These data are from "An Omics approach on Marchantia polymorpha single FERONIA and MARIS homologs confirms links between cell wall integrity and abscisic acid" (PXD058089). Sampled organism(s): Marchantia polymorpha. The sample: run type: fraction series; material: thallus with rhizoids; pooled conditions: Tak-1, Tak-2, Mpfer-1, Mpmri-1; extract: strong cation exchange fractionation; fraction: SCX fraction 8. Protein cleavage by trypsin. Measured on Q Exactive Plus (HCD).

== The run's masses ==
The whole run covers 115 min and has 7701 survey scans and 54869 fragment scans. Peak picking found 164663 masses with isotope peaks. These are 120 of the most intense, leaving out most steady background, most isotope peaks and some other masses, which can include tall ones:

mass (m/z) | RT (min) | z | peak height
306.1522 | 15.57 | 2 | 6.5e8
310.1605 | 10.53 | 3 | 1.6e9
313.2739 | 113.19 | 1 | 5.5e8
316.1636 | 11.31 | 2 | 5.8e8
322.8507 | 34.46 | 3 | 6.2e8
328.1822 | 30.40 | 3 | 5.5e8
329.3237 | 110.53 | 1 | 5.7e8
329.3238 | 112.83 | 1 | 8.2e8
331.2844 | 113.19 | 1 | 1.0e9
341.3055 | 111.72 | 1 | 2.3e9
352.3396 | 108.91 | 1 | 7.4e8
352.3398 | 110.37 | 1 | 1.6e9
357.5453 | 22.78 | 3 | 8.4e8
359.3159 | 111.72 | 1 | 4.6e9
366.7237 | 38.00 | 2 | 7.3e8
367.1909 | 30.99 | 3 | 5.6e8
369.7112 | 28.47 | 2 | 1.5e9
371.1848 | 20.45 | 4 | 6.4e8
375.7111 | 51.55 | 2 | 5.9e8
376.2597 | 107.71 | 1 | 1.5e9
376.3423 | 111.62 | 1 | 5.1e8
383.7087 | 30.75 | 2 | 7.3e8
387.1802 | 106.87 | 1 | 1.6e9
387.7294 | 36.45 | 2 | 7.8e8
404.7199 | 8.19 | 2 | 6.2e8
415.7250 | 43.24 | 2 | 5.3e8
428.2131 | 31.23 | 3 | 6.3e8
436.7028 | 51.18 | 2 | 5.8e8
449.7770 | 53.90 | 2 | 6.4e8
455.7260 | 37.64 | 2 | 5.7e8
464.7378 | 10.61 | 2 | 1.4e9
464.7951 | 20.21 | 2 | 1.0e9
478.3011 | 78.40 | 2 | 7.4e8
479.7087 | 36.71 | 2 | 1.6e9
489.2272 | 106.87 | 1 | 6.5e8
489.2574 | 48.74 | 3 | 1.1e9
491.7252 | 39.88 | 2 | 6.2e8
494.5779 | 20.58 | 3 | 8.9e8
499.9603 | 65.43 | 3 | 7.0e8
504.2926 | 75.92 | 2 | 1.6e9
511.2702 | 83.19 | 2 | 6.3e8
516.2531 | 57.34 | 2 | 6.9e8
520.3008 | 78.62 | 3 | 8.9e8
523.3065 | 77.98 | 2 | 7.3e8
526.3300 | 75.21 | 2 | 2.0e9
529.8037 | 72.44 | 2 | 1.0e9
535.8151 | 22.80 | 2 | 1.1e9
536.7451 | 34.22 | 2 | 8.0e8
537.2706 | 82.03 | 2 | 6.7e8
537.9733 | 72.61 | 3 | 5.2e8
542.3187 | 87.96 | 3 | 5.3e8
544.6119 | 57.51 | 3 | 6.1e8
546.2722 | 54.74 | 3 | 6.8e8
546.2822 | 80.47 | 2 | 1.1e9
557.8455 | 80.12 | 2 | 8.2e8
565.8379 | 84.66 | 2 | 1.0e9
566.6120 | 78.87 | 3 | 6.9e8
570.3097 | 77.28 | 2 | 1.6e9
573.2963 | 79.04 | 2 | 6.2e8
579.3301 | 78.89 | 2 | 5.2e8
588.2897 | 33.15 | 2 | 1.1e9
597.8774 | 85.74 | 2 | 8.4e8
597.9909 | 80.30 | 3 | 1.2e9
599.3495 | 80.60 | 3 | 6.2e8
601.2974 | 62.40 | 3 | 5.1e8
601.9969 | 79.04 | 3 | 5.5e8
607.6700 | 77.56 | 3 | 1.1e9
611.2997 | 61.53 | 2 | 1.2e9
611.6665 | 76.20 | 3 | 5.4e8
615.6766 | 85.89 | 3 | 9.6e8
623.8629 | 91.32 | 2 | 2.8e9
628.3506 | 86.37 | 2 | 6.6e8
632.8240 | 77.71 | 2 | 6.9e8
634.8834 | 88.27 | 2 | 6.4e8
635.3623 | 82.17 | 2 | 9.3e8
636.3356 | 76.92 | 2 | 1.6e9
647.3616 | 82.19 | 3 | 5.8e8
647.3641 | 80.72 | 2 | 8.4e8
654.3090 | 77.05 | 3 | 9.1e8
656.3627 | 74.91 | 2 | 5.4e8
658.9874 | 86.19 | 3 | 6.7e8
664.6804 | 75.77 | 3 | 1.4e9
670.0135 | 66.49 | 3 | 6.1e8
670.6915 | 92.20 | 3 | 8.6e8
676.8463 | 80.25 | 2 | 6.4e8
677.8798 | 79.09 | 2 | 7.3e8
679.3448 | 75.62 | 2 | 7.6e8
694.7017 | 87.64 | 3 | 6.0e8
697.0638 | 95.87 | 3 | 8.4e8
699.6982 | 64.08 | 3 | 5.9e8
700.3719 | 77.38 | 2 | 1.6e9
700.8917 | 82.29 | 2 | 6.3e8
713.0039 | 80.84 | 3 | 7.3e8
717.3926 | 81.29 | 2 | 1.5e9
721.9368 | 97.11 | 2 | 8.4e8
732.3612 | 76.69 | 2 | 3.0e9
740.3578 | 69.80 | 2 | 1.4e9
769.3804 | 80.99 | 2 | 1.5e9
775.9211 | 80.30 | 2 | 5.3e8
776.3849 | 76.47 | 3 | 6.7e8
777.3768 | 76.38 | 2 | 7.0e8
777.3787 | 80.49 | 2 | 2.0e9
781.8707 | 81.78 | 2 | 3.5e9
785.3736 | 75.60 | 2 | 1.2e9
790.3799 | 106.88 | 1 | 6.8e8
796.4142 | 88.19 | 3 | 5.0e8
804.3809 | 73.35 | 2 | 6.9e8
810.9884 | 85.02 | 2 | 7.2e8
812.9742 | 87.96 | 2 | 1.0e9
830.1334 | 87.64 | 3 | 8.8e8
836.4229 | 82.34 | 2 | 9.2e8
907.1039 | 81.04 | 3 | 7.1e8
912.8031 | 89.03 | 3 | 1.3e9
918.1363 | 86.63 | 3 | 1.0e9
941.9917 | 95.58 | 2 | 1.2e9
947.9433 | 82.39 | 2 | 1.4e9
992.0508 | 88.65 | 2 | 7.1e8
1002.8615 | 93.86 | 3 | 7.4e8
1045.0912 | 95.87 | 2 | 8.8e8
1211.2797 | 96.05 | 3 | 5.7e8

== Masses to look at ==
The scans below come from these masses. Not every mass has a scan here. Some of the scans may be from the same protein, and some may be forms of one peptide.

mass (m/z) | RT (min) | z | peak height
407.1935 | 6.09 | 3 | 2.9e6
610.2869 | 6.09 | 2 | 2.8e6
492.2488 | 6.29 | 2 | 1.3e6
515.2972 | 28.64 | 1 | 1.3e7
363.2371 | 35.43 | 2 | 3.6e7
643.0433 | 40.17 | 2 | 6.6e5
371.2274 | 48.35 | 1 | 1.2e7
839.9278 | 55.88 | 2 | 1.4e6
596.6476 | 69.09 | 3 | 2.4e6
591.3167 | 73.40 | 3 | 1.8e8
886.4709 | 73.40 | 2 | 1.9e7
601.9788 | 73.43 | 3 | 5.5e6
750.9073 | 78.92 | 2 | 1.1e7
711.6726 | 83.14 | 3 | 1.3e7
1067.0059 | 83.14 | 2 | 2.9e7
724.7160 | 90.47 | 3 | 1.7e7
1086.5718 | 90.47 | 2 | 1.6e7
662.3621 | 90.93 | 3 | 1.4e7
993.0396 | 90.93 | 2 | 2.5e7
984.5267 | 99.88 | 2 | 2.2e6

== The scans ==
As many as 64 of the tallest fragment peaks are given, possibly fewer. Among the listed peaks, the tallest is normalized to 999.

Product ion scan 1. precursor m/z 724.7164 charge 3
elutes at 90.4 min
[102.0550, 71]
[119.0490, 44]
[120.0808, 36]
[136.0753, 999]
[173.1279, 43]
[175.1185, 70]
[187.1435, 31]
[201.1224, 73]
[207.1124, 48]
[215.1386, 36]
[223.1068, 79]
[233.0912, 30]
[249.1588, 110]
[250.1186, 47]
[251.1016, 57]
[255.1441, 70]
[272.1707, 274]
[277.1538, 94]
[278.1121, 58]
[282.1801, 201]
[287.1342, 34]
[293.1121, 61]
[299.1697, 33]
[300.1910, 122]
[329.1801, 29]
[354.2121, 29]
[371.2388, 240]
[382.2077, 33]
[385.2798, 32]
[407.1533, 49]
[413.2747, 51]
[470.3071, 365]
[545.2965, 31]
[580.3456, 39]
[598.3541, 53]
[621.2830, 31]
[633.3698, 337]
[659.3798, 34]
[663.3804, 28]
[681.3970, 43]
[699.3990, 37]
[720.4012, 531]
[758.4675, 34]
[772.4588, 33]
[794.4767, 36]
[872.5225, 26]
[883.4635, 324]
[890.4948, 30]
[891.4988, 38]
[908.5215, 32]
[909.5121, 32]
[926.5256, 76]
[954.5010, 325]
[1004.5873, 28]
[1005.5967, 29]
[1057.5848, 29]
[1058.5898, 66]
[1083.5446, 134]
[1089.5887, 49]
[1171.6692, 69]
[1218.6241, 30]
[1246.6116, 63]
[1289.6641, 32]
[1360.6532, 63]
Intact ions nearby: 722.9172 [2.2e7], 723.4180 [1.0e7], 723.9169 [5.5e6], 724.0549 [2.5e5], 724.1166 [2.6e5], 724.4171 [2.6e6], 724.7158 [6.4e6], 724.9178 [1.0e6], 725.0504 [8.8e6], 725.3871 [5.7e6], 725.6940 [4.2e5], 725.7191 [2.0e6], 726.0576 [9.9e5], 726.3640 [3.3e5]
Assignments: 175.1185 y1, 272.1707 y2, 371.2388 y3, 470.3071 y4, 633.3698 y5, 720.4012 y6, 883.4635 y7, 954.5010 y8, 1083.5446 y9, 1246.6116 y10, 1360.6532 y11, 201.1224 b2, 300.1910 b3, 413.2747 b4, 598.3541 b6, 699.3990 b7, 926.5256 b9, 1089.5887 b10, 1218.6241 b11, 1289.6641 b12, 255.1441 y2-NH3, 354.2121 y3-NH3, 282.1801 b3-H2O, 580.3456 b6-H2O, 681.3970 b7-H2O, 794.4767 b8-H2O, 908.5215 b9-H2O, 173.1279 a2, 385.2798 a4, 187.1435 int TI-CO, 215.1386 int TI, 223.1068 int YS-CO, 233.0912 int YS-H2O, 250.1186 int NY-CO, 251.1016 int YS, 278.1121 int NY, 287.1342 int GQT, 293.1121 int YE, 299.1697 int LGQ, 329.1801 int TIN, 407.1533 int NYE, 102.0550 imm(E), 136.0753 imm(Y)
Peptide: LSVLGQTINYEAYSYVVPR
Est. probability: 99%
Protein: Plant heme peroxidase family profile domain-containing protein (AXG93_154s1120, A0A176VI51)

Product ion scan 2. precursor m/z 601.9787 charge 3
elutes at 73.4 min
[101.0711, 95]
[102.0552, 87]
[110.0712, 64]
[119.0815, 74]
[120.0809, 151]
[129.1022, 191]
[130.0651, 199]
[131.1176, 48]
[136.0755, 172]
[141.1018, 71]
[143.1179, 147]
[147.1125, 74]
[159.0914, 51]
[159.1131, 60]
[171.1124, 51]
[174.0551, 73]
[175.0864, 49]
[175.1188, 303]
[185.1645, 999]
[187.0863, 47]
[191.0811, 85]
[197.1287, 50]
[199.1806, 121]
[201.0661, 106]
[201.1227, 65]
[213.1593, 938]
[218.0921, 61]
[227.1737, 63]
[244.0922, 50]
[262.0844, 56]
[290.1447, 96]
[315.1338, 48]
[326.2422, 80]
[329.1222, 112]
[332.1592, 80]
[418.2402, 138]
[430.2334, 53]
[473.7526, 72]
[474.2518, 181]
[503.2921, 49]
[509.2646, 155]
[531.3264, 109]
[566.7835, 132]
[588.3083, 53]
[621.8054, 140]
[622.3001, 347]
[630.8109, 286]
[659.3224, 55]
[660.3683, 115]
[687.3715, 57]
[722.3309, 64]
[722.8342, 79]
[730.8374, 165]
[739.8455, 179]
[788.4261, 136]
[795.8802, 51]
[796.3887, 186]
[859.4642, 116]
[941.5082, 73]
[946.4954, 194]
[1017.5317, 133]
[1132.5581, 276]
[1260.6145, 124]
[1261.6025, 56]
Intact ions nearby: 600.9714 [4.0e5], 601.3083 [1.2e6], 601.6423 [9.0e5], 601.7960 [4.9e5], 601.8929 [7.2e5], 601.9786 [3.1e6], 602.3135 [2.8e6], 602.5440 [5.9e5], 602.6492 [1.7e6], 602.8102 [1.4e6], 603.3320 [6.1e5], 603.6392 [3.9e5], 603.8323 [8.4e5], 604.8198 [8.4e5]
Assignments: 175.1188 y1, 290.1447 y2, 418.2402 y3, 531.3264 y4, 660.3683 y5, 788.4261 y6, 859.4642 y7, 430.2334 y7^2, 946.4954 y8, 473.7526 y8^2, 1017.5317 y9, 509.2646 y9^2, 1132.5581 y10, 566.7835 y10^2, 1260.6145 y11, 630.8109 y11^2, 739.8455 y12^2, 796.3887 y13^2, 213.1593 b2, 326.2422 b3, 621.8054 y11-H2O^2, 622.3001 y11-NH3^2, 730.8374 y12-H2O^2, 185.1645 a2, 199.1806 int LL-CO, 227.1737 int LL, 244.0922 int QD, 332.1592 int LW(+31.99), 101.0711 imm(Q), 102.0552 imm(E), 159.0914 imm(W)
Peptide: VLLW(+31.99)QDASAQEIKDR
Est. probability: 90%
Protein: Plant heme peroxidase family profile domain-containing protein (AXG93_154s1120, A0A176VI51)

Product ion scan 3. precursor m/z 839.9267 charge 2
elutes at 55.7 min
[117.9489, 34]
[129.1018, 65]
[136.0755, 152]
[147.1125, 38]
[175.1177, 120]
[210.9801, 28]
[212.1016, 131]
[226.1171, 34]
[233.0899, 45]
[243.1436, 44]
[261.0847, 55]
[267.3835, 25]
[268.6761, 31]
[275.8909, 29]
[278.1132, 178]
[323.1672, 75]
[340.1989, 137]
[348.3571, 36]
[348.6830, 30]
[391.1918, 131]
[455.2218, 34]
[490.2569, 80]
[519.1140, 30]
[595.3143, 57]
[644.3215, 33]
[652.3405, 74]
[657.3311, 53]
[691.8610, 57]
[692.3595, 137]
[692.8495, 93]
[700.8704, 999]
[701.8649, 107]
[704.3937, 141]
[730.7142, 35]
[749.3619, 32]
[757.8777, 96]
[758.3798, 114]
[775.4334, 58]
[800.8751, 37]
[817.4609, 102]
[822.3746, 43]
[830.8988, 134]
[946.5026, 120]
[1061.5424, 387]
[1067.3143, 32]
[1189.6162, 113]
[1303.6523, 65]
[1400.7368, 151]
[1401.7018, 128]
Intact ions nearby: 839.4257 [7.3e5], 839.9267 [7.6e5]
Assignments: nothing assigned
Peptide: no confident match

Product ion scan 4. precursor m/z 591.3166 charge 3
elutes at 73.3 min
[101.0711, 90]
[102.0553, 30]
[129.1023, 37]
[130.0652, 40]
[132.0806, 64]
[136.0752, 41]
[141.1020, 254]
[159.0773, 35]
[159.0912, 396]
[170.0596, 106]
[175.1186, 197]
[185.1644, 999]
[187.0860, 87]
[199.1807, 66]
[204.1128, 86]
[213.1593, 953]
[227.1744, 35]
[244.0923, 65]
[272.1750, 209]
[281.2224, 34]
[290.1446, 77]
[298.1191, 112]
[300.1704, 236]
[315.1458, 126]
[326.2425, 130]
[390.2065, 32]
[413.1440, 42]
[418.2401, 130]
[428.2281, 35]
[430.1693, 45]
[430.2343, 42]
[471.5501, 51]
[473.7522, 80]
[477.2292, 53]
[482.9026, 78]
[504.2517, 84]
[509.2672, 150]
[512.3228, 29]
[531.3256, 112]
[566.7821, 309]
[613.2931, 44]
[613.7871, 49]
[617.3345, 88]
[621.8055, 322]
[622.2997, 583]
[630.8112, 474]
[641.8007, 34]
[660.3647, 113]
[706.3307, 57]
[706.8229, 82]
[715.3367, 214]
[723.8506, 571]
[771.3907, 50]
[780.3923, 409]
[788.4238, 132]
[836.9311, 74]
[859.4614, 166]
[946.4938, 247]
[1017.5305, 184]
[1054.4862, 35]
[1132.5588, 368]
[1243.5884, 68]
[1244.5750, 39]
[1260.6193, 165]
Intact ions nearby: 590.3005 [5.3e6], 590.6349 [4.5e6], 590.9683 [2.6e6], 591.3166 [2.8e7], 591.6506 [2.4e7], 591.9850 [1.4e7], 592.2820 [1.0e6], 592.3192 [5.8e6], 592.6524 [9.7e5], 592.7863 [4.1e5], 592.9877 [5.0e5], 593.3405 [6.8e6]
Against scan 2, the neutral mass is about 31.99 Da lighter. Recurring here: that scan's y8, y8^2, y9, y9^2, y10, y10^2, y11 and y11^2. Moved by the same mass, divided by the ion's charge: scan 2's y12^2 to 723.8506, y13^2 to 780.3923.
Assignments: 175.1186 y1, 290.1446 y2, 418.2401 y3, 531.3256 y4, 660.3647 y5, 788.4238 y6, 859.4614 y7, 430.2343 y7^2, 946.4938 y8, 473.7522 y8^2, 1017.5305 y9, 509.2672 y9^2, 1132.5588 y10, 566.7821 y10^2, 1260.6193 y11, 630.8112 y11^2, 723.8506 y12^2, 482.9026 y12^3, 780.3923 y13^2, 836.9311 y14^2, 213.1593 b2, 326.2425 b3, 512.3228 b4, 771.3907 y6-NH3, 1243.5884 y11-NH3, 621.8055 y11-H2O^2, 622.2997 y11-NH3^2, 715.3367 y12-NH3^2, 185.1644 a2, 159.0773 int AS, 199.1807 int LL-CO, 227.1744 int LL, 244.0923 int QD, 272.1750 int LW-CO, 300.1704 int LW, 315.1458 int WQ, 428.2281 int LWQ, 430.1693 int WQD, 101.0711 imm(Q), 102.0553 imm(E), 159.0912 imm(W)
Peptide: VLLWQDASAQEIKDR
Est. probability: 99%
Protein: Plant heme peroxidase family profile domain-containing protein (AXG93_154s1120, A0A176VI51)

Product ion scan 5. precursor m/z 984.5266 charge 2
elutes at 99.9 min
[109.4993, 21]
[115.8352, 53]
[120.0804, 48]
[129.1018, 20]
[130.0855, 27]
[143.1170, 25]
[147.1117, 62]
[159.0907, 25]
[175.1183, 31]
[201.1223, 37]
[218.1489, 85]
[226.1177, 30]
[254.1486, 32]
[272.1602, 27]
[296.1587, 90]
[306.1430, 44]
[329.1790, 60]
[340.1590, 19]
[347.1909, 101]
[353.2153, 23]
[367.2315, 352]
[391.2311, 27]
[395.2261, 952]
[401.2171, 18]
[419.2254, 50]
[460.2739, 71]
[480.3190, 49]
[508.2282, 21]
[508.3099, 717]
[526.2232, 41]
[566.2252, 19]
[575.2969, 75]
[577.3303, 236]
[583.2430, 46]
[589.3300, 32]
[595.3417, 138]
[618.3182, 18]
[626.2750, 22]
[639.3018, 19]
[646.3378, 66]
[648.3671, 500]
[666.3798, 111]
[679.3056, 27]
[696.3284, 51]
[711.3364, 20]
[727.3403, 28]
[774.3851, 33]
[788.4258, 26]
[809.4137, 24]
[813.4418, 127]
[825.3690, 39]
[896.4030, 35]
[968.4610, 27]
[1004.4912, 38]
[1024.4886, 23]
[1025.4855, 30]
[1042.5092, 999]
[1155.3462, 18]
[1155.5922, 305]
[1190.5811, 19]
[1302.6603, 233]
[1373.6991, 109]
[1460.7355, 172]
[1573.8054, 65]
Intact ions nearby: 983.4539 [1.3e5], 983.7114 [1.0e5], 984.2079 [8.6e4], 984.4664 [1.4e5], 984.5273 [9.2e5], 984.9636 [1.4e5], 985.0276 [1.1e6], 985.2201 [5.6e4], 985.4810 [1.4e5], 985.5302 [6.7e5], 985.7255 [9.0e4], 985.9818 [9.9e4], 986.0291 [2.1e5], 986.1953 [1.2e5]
Assignments: 147.1117 y1, 218.1489 y2, 347.1909 y3, 460.2739 y4, 575.2969 y5, 646.3378 y6, 1042.5092 y10, 1155.5922 y11, 1302.6603 y12, 1373.6991 y13, 1460.7355 y14, 1573.8054 y15, 296.1587 b3, 395.2261 b4, 508.3099 b5, 595.3417 b6, 666.3798 b7, 813.4418 b8, 129.1018 y1-H2O, 130.0855 y1-NH3, 201.1223 y2-NH3, 329.1790 y3-H2O, 968.4610 y9-NH3, 1025.4855 y10-NH3, 577.3303 b6-H2O, 648.3671 b7-H2O, 367.2315 a4, 254.1486 int LSA-H2O, 272.1602 int LSA, 306.1430 int SAF, 340.1590 int PNQ, 419.2254 int LSAF, 526.2232 int PNQAD, 639.3018 int PNQADI, 120.0804 imm(F)
Peptide: (-17.03)-QIAVLSAFLGPNQADIEAK
Est. probability: 99%
Protein: Plant heme peroxidase family profile domain-containing protein (AXG93_154s1120, A0A176VI51)

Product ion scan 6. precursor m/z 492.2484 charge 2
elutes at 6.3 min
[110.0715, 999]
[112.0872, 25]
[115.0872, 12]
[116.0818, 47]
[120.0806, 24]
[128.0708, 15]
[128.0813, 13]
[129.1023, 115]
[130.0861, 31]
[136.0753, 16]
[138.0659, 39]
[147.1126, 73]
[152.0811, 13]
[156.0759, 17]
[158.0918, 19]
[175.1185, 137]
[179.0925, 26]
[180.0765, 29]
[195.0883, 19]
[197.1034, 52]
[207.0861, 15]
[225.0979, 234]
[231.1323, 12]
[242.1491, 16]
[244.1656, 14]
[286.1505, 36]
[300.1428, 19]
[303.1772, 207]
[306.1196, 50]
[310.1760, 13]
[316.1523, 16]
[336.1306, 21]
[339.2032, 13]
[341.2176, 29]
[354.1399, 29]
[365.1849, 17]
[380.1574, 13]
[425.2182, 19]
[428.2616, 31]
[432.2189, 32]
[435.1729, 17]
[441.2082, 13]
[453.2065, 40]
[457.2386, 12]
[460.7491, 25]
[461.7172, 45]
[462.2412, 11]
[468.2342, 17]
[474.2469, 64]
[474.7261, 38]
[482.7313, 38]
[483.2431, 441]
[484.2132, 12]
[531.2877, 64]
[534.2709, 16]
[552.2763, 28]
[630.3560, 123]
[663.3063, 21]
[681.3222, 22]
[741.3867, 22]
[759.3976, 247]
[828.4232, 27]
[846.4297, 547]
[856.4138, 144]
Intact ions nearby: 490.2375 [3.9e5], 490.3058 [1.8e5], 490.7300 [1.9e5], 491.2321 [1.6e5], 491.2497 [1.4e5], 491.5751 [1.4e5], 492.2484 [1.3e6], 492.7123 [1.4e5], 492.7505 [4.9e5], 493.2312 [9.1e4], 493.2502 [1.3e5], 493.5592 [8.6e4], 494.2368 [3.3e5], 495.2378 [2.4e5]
Assignments: 175.1185 y1, 303.1772 y2, 432.2189 y3, 531.2877 y4, 630.3560 y5, 759.3976 y6, 846.4297 y7, 225.0979 b2, 354.1399 b3, 453.2065 b4, 552.2763 b5, 681.3222 b6, 158.0918 y1-NH3, 286.1505 y2-NH3, 741.3867 y6-H2O, 828.4232 y7-H2O, 207.0861 b2-H2O, 336.1306 b3-H2O, 534.2709 b5-H2O, 663.3063 b6-H2O, 197.1034 a2, 483.2431 prec-H2O^2, 316.1523 int SEV, 110.0715 imm(H), 112.0872 imm(R-NH3)
Peptide: HSEVVEQR
Est. probability: 99%
Protein: Nuclear receptor corepressor 1 (AXG93_3040s1190, A0A176W169)

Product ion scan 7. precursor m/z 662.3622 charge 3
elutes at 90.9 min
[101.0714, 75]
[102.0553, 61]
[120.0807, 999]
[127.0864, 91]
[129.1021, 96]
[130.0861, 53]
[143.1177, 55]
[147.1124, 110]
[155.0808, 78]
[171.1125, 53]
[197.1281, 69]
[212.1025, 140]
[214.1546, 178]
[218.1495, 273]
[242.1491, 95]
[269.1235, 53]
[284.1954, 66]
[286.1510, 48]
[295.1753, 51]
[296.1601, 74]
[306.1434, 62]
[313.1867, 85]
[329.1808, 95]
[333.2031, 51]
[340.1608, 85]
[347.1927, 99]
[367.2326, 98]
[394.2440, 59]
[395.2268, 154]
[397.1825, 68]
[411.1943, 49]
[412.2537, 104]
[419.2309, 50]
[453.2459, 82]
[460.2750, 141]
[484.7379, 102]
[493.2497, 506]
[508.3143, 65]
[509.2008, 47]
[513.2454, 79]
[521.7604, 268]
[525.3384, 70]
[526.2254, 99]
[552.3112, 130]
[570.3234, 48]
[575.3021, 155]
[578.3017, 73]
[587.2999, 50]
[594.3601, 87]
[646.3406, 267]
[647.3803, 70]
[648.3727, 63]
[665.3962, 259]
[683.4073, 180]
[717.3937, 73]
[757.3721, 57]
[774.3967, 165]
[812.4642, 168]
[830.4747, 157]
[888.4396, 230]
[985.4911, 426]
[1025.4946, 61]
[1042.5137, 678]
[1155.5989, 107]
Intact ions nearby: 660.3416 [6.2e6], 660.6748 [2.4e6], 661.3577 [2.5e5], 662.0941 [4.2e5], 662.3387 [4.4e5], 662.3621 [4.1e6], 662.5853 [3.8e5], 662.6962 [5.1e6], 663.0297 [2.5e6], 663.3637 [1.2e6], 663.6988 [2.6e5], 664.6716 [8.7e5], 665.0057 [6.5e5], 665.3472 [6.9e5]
Compared with scan 5, the neutral mass is about 17.03 Da heavier. Shared peaks include scan 5's y1, y2, y3, y4, y5, y6, y10 and y11. Moved by the same mass: that scan's b3 to 313.1867, b4 to 412.2537, b5 to 525.3384, b7 to 683.4073, b8 to 830.4747.
Assignments: 147.1124 y1, 218.1495 y2, 347.1927 y3, 460.2750 y4, 575.3021 y5, 646.3406 y6, 774.3967 y7, 888.4396 y8, 985.4911 y9, 493.2497 y9^2, 1042.5137 y10, 521.7604 y10^2, 1155.5989 y11, 578.3017 y11^2, 242.1491 b2, 313.1867 b3, 412.2537 b4, 525.3384 b5, 683.4073 b7, 830.4747 b8, 129.1021 y1-H2O, 130.0861 y1-NH3, 329.1808 y3-H2O, 757.3721 y7-NH3, 484.7379 y9-NH3^2, 1025.4946 y10-NH3, 513.2454 y10-NH3^2, 295.1753 b3-H2O, 296.1601 b3-NH3, 394.2440 b4-H2O, 395.2268 b4-NH3, 508.3143 b5-NH3, 594.3601 b6-H2O, 665.3962 b7-H2O, 812.4642 b8-H2O, 101.0714 a1, 214.1546 a2, 127.0864 int GP-CO, 143.1177 int AV-CO, 155.0808 int GP, 171.1125 int AV, 212.1025 int PN, 269.1235 int GPN, 284.1954 int IAV, 306.1434 int SAF, 340.1608 int PNQ, 397.1825 int GPNQ, 411.1943 int PNQA, 419.2309 int LSAF, 526.2254 int PNQAD, 102.0553 imm(E), 120.0807 imm(F)
Peptide: QIAVLSAFLGPNQADIEAK
Est. probability: 99%
Protein: Plant heme peroxidase family profile domain-containing protein (AXG93_154s1120, A0A176VI51)

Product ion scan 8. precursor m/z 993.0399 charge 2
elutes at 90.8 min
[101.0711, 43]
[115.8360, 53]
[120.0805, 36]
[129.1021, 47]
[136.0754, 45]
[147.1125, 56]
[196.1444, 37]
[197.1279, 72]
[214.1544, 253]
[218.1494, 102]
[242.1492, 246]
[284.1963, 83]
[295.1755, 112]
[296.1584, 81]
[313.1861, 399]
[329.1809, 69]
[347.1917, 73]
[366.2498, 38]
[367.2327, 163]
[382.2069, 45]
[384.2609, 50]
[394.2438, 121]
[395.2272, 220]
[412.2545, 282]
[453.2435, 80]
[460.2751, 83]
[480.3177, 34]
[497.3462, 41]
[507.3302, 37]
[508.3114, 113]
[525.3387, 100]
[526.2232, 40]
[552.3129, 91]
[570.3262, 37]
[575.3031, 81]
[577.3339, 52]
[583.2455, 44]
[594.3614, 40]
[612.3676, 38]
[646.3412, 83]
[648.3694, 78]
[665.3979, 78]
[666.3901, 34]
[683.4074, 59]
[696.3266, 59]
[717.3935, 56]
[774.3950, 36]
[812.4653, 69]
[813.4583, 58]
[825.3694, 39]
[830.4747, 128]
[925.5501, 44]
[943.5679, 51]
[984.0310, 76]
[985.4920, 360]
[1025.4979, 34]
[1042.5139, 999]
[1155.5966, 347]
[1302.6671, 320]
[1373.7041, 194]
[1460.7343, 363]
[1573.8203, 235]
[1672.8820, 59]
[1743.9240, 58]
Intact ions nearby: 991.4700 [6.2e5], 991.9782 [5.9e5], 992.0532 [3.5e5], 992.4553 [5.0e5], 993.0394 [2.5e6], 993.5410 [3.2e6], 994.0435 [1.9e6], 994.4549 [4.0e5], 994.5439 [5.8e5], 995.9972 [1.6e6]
Same neutral mass as scan 7, in a different charge state and at about the same time. The peaks in common include that scan's y3, y4, y5, y6, y7, y9, y10 and y11.
Assignments: 147.1125 y1, 218.1494 y2, 347.1917 y3, 460.2751 y4, 575.3031 y5, 646.3412 y6, 774.3950 y7, 985.4920 y9, 1042.5139 y10, 1155.5966 y11, 1302.6671 y12, 1373.7041 y13, 1460.7343 y14, 1573.8203 y15, 1672.8820 y16, 1743.9240 y17, 242.1492 b2, 313.1861 b3, 412.2545 b4, 525.3387 b5, 612.3676 b6, 683.4074 b7, 830.4747 b8, 129.1021 y1-H2O, 329.1809 y3-H2O, 295.1755 b3-H2O, 296.1584 b3-NH3, 394.2438 b4-H2O, 395.2272 b4-NH3, 507.3302 b5-H2O, 508.3114 b5-NH3, 594.3614 b6-H2O, 665.3979 b7-H2O, 812.4653 b8-H2O, 925.5501 b9-H2O, 101.0711 a1, 214.1544 a2, 384.2609 a4, 497.3462 a5, 984.0310 prec-H2O^2, 284.1963 int IAV, 382.2069 int LGPN, 526.2232 int PNQAD, 120.0805 imm(F)
Peptide: QIAVLSAFLGPNQADIEAK
Est. probability: 99%
Protein: Plant heme peroxidase family profile domain-containing protein (AXG93_154s1120, A0A176VI51)

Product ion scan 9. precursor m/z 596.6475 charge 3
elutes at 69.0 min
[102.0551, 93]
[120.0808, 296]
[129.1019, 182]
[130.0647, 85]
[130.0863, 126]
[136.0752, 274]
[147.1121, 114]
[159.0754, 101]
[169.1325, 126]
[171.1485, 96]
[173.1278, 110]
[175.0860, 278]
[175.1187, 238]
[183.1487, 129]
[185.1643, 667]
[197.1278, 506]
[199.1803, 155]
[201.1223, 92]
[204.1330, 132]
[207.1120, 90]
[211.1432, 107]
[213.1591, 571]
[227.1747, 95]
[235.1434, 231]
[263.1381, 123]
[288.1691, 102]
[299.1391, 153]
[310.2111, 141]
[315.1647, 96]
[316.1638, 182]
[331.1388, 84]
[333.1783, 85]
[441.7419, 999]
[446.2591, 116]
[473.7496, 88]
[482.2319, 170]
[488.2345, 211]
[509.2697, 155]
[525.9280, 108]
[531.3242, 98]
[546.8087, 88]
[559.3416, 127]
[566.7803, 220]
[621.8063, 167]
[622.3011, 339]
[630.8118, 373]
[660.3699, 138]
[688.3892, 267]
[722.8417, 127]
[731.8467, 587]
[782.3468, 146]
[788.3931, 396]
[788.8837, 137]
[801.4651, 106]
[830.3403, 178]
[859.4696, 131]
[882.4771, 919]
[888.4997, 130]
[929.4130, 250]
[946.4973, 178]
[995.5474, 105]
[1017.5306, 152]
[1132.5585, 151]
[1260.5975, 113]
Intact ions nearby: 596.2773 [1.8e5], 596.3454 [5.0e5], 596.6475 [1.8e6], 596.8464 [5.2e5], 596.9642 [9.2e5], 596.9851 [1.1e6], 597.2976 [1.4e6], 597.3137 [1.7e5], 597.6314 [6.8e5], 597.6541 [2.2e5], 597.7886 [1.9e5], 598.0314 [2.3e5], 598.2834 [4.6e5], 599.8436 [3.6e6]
Relative to scan 4, this peptide measures about 15.99 Da heavier. The peaks in common include that scan's y8, y8^2, y9, y9^2, y10, y10^2, y11 and y11^2. Shifted by that mass, divided by the ion's charge: scan 4's y12^2 to 731.8467, y12^3 to 488.2345, y13^2 to 788.3931.
Assignments: 175.1187 y1, 531.3242 y4, 660.3699 y5, 859.4696 y7, 946.4973 y8, 473.7496 y8^2, 1017.5306 y9, 509.2697 y9^2, 1132.5585 y10, 566.7803 y10^2, 1260.5975 y11, 630.8118 y11^2, 731.8467 y12^2, 488.2345 y12^3, 788.3931 y13^2, 525.9280 y13^3, 213.1591 b2, 621.8063 y11-H2O^2, 622.3011 y11-NH3^2, 722.8417 y12-H2O^2, 185.1643 a2, 102.0551 imm(E)
Peptide: VLLW(+15.99)QDASAQEIKDR
Est. probability: 90%
Protein: Plant heme peroxidase family profile domain-containing protein (AXG93_154s1120, A0A176VI51)

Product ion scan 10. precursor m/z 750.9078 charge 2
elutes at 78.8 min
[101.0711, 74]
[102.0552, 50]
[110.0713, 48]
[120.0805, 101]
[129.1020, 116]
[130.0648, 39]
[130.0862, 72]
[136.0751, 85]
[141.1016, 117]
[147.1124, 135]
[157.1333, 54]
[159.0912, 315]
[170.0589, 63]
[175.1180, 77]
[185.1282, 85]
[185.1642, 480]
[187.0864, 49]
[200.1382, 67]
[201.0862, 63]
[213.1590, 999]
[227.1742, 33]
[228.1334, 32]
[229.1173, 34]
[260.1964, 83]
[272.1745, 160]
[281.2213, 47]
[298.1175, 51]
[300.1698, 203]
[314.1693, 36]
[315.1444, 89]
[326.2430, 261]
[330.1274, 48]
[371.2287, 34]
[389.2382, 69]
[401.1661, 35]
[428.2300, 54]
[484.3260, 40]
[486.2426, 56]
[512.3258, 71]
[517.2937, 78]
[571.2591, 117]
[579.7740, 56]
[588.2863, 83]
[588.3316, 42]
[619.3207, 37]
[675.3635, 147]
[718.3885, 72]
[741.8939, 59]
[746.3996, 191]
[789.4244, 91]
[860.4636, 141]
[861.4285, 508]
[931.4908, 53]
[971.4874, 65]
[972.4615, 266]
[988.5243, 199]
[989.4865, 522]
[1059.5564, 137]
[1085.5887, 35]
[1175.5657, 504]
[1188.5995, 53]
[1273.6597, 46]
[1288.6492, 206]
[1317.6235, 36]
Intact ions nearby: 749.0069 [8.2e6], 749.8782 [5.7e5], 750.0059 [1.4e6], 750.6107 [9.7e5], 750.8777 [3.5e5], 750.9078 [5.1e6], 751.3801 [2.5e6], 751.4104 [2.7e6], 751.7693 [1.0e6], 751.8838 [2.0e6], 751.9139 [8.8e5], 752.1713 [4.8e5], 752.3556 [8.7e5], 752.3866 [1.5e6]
Relative to scan 4, the neutral mass is about 271.13 Da lighter. The peaks in common include scan 4's b2, b3 and b4. Shifted by that mass: scan 4's y3 to 147.1124 (y1 here), y4 to 260.1964 (y2 here), y5 to 389.2382 (y3 here), y6 to 517.2937 (y4 here), y7 to 588.3316 (y5 here).
Assignments: 147.1124 y1, 260.1964 y2, 389.2382 y3, 517.2937 y4, 588.3316 y5, 675.3635 y6, 746.3996 y7, 861.4285 y8, 989.4865 y9, 1175.5657 y10, 588.2863 y10^2, 1288.6492 y11, 213.1590 b2, 326.2430 b3, 512.3258 b4, 129.1020 y1-H2O, 130.0862 y1-NH3, 371.2287 y3-H2O, 972.4615 y9-NH3, 486.2426 y9-H2O^2, 579.7740 y10-NH3^2, 185.1642 a2, 484.3260 a4, 741.8939 prec-H2O^2, 227.1742 int LL, 272.1745 int LW-CO, 300.1698 int LW, 315.1444 int WQ, 428.2300 int LWQ, 101.0711 imm(Q), 102.0552 imm(E), 159.0912 imm(W)
Peptide: VLLWQDASAQEIK
Est. probability: 99%
Protein: Plant heme peroxidase family profile domain-containing protein (AXG93_154s1120, A0A176VI51)

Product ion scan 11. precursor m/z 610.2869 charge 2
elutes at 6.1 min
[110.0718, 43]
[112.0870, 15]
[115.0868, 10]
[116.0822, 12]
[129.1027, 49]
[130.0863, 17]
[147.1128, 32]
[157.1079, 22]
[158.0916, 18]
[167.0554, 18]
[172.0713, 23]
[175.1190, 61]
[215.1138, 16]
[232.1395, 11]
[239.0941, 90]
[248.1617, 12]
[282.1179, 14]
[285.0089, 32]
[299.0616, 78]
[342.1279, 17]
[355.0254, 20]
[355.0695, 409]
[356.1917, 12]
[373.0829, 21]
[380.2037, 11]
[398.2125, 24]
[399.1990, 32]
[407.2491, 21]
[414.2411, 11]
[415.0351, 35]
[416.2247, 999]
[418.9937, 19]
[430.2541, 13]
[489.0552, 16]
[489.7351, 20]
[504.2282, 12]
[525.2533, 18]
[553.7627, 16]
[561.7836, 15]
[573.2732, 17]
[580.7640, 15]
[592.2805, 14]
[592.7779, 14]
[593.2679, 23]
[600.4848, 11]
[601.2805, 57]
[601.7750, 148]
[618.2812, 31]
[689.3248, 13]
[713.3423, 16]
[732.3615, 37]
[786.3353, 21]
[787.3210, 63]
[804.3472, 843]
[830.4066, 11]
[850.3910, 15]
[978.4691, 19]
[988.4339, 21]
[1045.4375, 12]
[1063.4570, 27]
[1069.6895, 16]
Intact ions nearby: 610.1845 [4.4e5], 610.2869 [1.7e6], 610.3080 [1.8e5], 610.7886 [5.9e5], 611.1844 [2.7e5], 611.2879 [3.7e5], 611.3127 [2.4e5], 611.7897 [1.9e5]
Assignments: 175.1190 y1, 232.1395 y2, 416.2247 y4, 1063.4570 y11, 618.2812 b6, 689.3248 b7, 804.3472 b8, 988.4339 b10, 1045.4375 b11, 157.1079 y1-H2O, 158.0916 y1-NH3, 215.1138 y2-NH3, 398.2125 y4-H2O, 399.1990 y4-NH3, 786.3353 b8-H2O, 787.3210 b8-NH3, 601.2805 prec-H2O^2, 601.7750 prec-NH3^2, 112.0870 imm(R-NH3)
Peptide: RSSASEADPSGR
Est. probability: 99%
Protein: Plant heme peroxidase family profile domain-containing protein (AXG93_154s1120, A0A176VI51)

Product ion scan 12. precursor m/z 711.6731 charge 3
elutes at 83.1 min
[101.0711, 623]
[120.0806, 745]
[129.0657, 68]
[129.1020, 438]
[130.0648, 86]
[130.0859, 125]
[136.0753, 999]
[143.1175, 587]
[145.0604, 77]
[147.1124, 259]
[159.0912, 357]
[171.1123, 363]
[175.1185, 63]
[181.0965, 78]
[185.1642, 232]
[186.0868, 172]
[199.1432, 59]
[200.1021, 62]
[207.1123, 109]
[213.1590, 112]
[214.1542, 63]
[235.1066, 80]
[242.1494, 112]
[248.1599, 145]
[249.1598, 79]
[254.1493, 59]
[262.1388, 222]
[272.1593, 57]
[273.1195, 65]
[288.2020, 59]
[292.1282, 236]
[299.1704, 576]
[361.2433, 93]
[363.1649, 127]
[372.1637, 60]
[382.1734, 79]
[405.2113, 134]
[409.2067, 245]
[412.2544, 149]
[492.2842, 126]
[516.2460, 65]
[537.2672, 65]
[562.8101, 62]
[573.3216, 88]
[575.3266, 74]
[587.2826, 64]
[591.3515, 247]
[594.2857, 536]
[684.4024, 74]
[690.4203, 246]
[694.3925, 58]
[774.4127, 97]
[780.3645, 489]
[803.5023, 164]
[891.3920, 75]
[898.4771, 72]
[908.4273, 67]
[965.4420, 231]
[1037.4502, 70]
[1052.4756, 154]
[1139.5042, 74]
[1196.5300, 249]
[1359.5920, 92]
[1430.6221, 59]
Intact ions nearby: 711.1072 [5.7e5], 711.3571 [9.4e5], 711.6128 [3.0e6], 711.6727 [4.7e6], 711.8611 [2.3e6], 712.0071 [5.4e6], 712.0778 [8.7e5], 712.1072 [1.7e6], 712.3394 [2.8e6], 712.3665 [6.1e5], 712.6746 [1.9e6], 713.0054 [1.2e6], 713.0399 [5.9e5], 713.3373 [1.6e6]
Assignments: 147.1124 y1, 262.1388 y2, 409.2067 y3, 537.2672 y4, 594.2857 y5, 780.3645 y6, 908.4273 y7, 965.4420 y8, 1052.4756 y9, 1139.5042 y10, 1196.5300 y11, 1359.5920 y12, 1430.6221 y13, 171.1123 b2, 299.1704 b3, 412.2544 b4, 774.4127 b7, 129.1020 y1-H2O, 130.0859 y1-NH3, 382.1734 y6-NH3^2, 891.3920 y7-NH3, 143.1175 a2, 145.0604 int GS, 186.0868 int GQ, 200.1021 int QA, 207.1123 int AY-CO, 214.1542 int LQ-CO, 235.1066 int AY, 242.1494 int LQ, 273.1195 int SGQ, 292.1282 int YQ, 363.1649 int YQA, 372.1637 int GQW, 405.2113 int QLY, 101.0711 imm(Q), 120.0806 imm(F), 136.0753 imm(Y), 159.0912 imm(W)
Peptide: GLQLYQAYGSSGQWGQFDK
Est. probability: 99%
Protein: Plant heme peroxidase family profile domain-containing protein (AXG93_154s1120, A0A176VI51)

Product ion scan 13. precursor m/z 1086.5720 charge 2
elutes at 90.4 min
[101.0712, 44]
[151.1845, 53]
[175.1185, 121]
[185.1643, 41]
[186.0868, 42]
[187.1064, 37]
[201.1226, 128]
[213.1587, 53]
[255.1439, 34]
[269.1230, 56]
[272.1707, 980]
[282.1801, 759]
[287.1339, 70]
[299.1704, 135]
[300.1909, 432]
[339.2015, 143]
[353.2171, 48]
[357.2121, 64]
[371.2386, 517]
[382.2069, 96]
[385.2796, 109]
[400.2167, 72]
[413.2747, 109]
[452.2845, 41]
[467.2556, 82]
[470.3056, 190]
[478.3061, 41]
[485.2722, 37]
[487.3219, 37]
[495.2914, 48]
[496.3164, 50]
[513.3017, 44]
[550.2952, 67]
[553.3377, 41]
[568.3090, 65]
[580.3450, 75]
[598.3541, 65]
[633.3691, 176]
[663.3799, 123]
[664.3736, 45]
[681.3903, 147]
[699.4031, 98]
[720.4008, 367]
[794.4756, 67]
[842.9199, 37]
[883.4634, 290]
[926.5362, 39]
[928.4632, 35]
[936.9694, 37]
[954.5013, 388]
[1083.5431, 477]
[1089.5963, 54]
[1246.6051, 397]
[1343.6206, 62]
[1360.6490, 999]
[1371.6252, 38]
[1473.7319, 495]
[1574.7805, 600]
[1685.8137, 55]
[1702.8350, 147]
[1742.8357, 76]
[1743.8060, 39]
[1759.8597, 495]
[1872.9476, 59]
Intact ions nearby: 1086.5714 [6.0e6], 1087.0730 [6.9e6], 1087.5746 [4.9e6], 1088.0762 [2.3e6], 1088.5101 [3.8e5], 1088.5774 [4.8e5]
Same neutral mass as scan 1, at another charge and at about the same time. Recurring here: that scan's y3, y5, y6, y7, y8, y9, y10 and y11.
Assignments: 175.1185 y1, 272.1707 y2, 371.2386 y3, 633.3691 y5, 720.4008 y6, 883.4634 y7, 954.5013 y8, 1083.5431 y9, 1246.6051 y10, 1360.6490 y11, 1473.7319 y12, 1574.7805 y13, 1759.8597 y15, 1872.9476 y16, 936.9694 y16^2, 201.1226 b2, 300.1909 b3, 413.2747 b4, 598.3541 b6, 699.4031 b7, 926.5362 b9, 1089.5963 b10, 1702.8350 b15, 255.1439 y2-NH3, 1343.6206 y11-NH3, 842.9199 y14-H2O^2, 1742.8357 y15-NH3, 928.4632 y16-NH3^2, 282.1801 b3-H2O, 452.2845 b5-H2O, 580.3450 b6-H2O, 681.3903 b7-H2O, 794.4756 b8-H2O, 1685.8137 b15-NH3, 385.2796 a4, 185.1643 int VL-CO, 186.0868 int GQ, 187.1064 int SV, 213.1587 int VL, 269.1230 int GQT-H2O, 287.1339 int GQT, 299.1704 int LGQ, 357.2121 int SVLG, 400.2167 int LGQT, 101.0712 imm(Q)
Peptide: LSVLGQTINYEAYSYVVPR
Est. probability: 99%
Protein: Plant heme peroxidase family profile domain-containing protein (AXG93_154s1120, A0A176VI51)

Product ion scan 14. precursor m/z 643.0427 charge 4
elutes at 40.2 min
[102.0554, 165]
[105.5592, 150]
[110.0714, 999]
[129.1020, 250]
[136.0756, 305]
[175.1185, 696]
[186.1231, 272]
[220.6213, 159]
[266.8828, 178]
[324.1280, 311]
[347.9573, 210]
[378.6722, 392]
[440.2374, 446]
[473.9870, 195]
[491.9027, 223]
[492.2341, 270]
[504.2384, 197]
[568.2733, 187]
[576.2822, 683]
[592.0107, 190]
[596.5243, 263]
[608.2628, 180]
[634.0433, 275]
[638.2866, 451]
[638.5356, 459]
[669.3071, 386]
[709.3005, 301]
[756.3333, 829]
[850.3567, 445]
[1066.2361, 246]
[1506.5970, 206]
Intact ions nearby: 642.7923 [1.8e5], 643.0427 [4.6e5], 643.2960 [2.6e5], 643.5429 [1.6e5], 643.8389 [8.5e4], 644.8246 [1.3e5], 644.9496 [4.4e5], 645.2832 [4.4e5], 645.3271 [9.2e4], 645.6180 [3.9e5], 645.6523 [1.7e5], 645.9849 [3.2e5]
Assignments: 175.1185 y1, 440.2374 y3, 220.6213 y3^2, 669.3071 y5, 756.3333 y6, 378.6722 y6^2, 492.2341 y9^2, 576.2822 y11^2, 491.9027 y14^3, 324.1280 b3, 709.3005 b13^2, 850.3567 b17^2, 102.0554 a1, 638.2866 prec-H2O^4, 638.5356 prec-NH3^4, 110.0714 imm(H)
Peptide: EGHELEGDDLHNAPAGGISNDHQR as its M+1 isotope
Est. probability: 90%
Protein: Nuclear receptor corepressor 1 (AXG93_3040s1190, A0A176W169)

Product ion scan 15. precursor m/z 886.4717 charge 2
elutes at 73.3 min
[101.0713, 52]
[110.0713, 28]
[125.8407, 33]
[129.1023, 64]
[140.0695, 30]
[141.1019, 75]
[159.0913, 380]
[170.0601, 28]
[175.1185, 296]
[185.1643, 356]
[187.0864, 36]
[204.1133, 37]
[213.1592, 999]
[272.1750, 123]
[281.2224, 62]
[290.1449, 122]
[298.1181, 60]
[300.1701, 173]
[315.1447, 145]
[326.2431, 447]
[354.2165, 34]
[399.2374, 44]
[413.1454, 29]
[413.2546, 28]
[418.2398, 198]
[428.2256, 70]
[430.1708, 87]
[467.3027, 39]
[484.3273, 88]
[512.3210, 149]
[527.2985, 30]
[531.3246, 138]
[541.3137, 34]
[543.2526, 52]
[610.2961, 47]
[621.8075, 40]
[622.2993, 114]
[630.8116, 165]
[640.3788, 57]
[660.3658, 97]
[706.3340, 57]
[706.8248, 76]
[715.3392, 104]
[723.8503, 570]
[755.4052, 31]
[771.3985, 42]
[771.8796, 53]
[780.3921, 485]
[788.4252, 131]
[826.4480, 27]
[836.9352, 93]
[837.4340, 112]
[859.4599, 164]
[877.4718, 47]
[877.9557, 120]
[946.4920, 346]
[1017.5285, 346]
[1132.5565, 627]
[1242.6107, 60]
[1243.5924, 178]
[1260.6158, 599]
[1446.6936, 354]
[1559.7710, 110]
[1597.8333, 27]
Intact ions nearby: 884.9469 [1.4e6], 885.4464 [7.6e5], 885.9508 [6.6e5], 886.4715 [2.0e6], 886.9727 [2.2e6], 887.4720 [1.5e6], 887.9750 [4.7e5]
Same neutral mass as scan 4, in a different charge state and at about the same time. The peaks in common include that scan's y8, y9, y10, y11, y11^2, y12^2, y13^2 and y14^2.
Assignments: 175.1185 y1, 290.1449 y2, 418.2398 y3, 531.3246 y4, 660.3658 y5, 788.4252 y6, 859.4599 y7, 946.4920 y8, 1017.5285 y9, 1132.5565 y10, 1260.6158 y11, 630.8116 y11^2, 1446.6936 y12, 723.8503 y12^2, 1559.7710 y13, 780.3921 y13^2, 836.9352 y14^2, 213.1592 b2, 326.2431 b3, 512.3210 b4, 640.3788 b5, 755.4052 b6, 826.4480 b7, 771.3985 y6-NH3, 1242.6107 y11-H2O, 1243.5924 y11-NH3, 621.8075 y11-H2O^2, 622.2993 y11-NH3^2, 715.3392 y12-NH3^2, 771.8796 y13-NH3^2, 185.1643 a2, 484.3273 a4, 877.9557 prec-NH3^2, 272.1750 int LW-CO, 300.1701 int LW, 315.1447 int WQ, 413.2546 int LLW, 428.2256 int LWQ, 430.1708 int WQD, 541.3137 int LLWQ, 543.2526 int LWQD, 101.0713 imm(Q), 159.0913 imm(W), 837.4340 y14^2+i
Peptide: VLLWQDASAQEIKDR
Est. probability: 99%
Protein: Plant heme peroxidase family profile domain-containing protein (AXG93_154s1120, A0A176VI51)

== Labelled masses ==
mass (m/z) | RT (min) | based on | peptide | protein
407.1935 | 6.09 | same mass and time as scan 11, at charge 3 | RSSASEADPSGR | Plant heme peroxidase family profile domain-containing protein (A0A176VI51)
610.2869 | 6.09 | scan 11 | RSSASEADPSGR | Plant heme peroxidase family profile domain-containing protein (A0A176VI51)
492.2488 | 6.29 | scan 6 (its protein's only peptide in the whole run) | HSEVVEQR | Nuclear receptor corepressor 1 (A0A176W169) (rests on one peptide)
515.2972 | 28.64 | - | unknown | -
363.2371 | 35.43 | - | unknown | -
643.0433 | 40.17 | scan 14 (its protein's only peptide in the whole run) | EGHELEGDDLHNAPAGGISNDHQR as its M+1 isotope | Nuclear receptor corepressor 1 (A0A176W169) (rests on one peptide)
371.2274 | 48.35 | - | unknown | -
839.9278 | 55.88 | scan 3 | unknown | -
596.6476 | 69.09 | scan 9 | VLLW(+15.99)QDASAQEIKDR | Plant heme peroxidase family profile domain-containing protein (A0A176VI51)
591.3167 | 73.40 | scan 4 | VLLWQDASAQEIKDR | Plant heme peroxidase family profile domain-containing protein (A0A176VI51)
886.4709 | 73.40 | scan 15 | VLLWQDASAQEIKDR | Plant heme peroxidase family profile domain-containing protein (A0A176VI51)
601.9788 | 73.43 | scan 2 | VLLW(+31.99)QDASAQEIKDR | Plant heme peroxidase family profile domain-containing protein (A0A176VI51)
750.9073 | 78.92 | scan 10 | VLLWQDASAQEIK | Plant heme peroxidase family profile domain-containing protein (A0A176VI51)
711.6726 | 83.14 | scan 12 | GLQLYQAYGSSGQWGQFDK | Plant heme peroxidase family profile domain-containing protein (A0A176VI51)
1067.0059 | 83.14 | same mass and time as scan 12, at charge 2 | GLQLYQAYGSSGQWGQFDK | Plant heme peroxidase family profile domain-containing protein (A0A176VI51)
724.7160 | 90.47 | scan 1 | LSVLGQTINYEAYSYVVPR | Plant heme peroxidase family profile domain-containing protein (A0A176VI51)
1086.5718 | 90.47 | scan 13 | LSVLGQTINYEAYSYVVPR | Plant heme peroxidase family profile domain-containing protein (A0A176VI51)
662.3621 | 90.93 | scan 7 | QIAVLSAFLGPNQADIEAK | Plant heme peroxidase family profile domain-containing protein (A0A176VI51)
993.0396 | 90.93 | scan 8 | QIAVLSAFLGPNQADIEAK | Plant heme peroxidase family profile domain-containing protein (A0A176VI51)
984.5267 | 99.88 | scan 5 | (-17.03)-QIAVLSAFLGPNQADIEAK | Plant heme peroxidase family profile domain-containing protein (A0A176VI51)

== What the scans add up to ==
- Scans 1, 2, 4, 5, 7, 8, 9, 10, 11, 12, 13 and 15: 6 peptides of Plant heme peroxidase family profile domain-containing protein (AXG93_154s1120, A0A176VI51). These scans cover residues 213-231, 235-261, 271-289 and 326-344 of its 483 residues.
- Scans 6 and 14: 2 peptides of Nuclear receptor corepressor 1 (AXG93_3040s1190, A0A176W169). These scans cover residues 1745-1752 and 1926-1949 of its 2120 residues.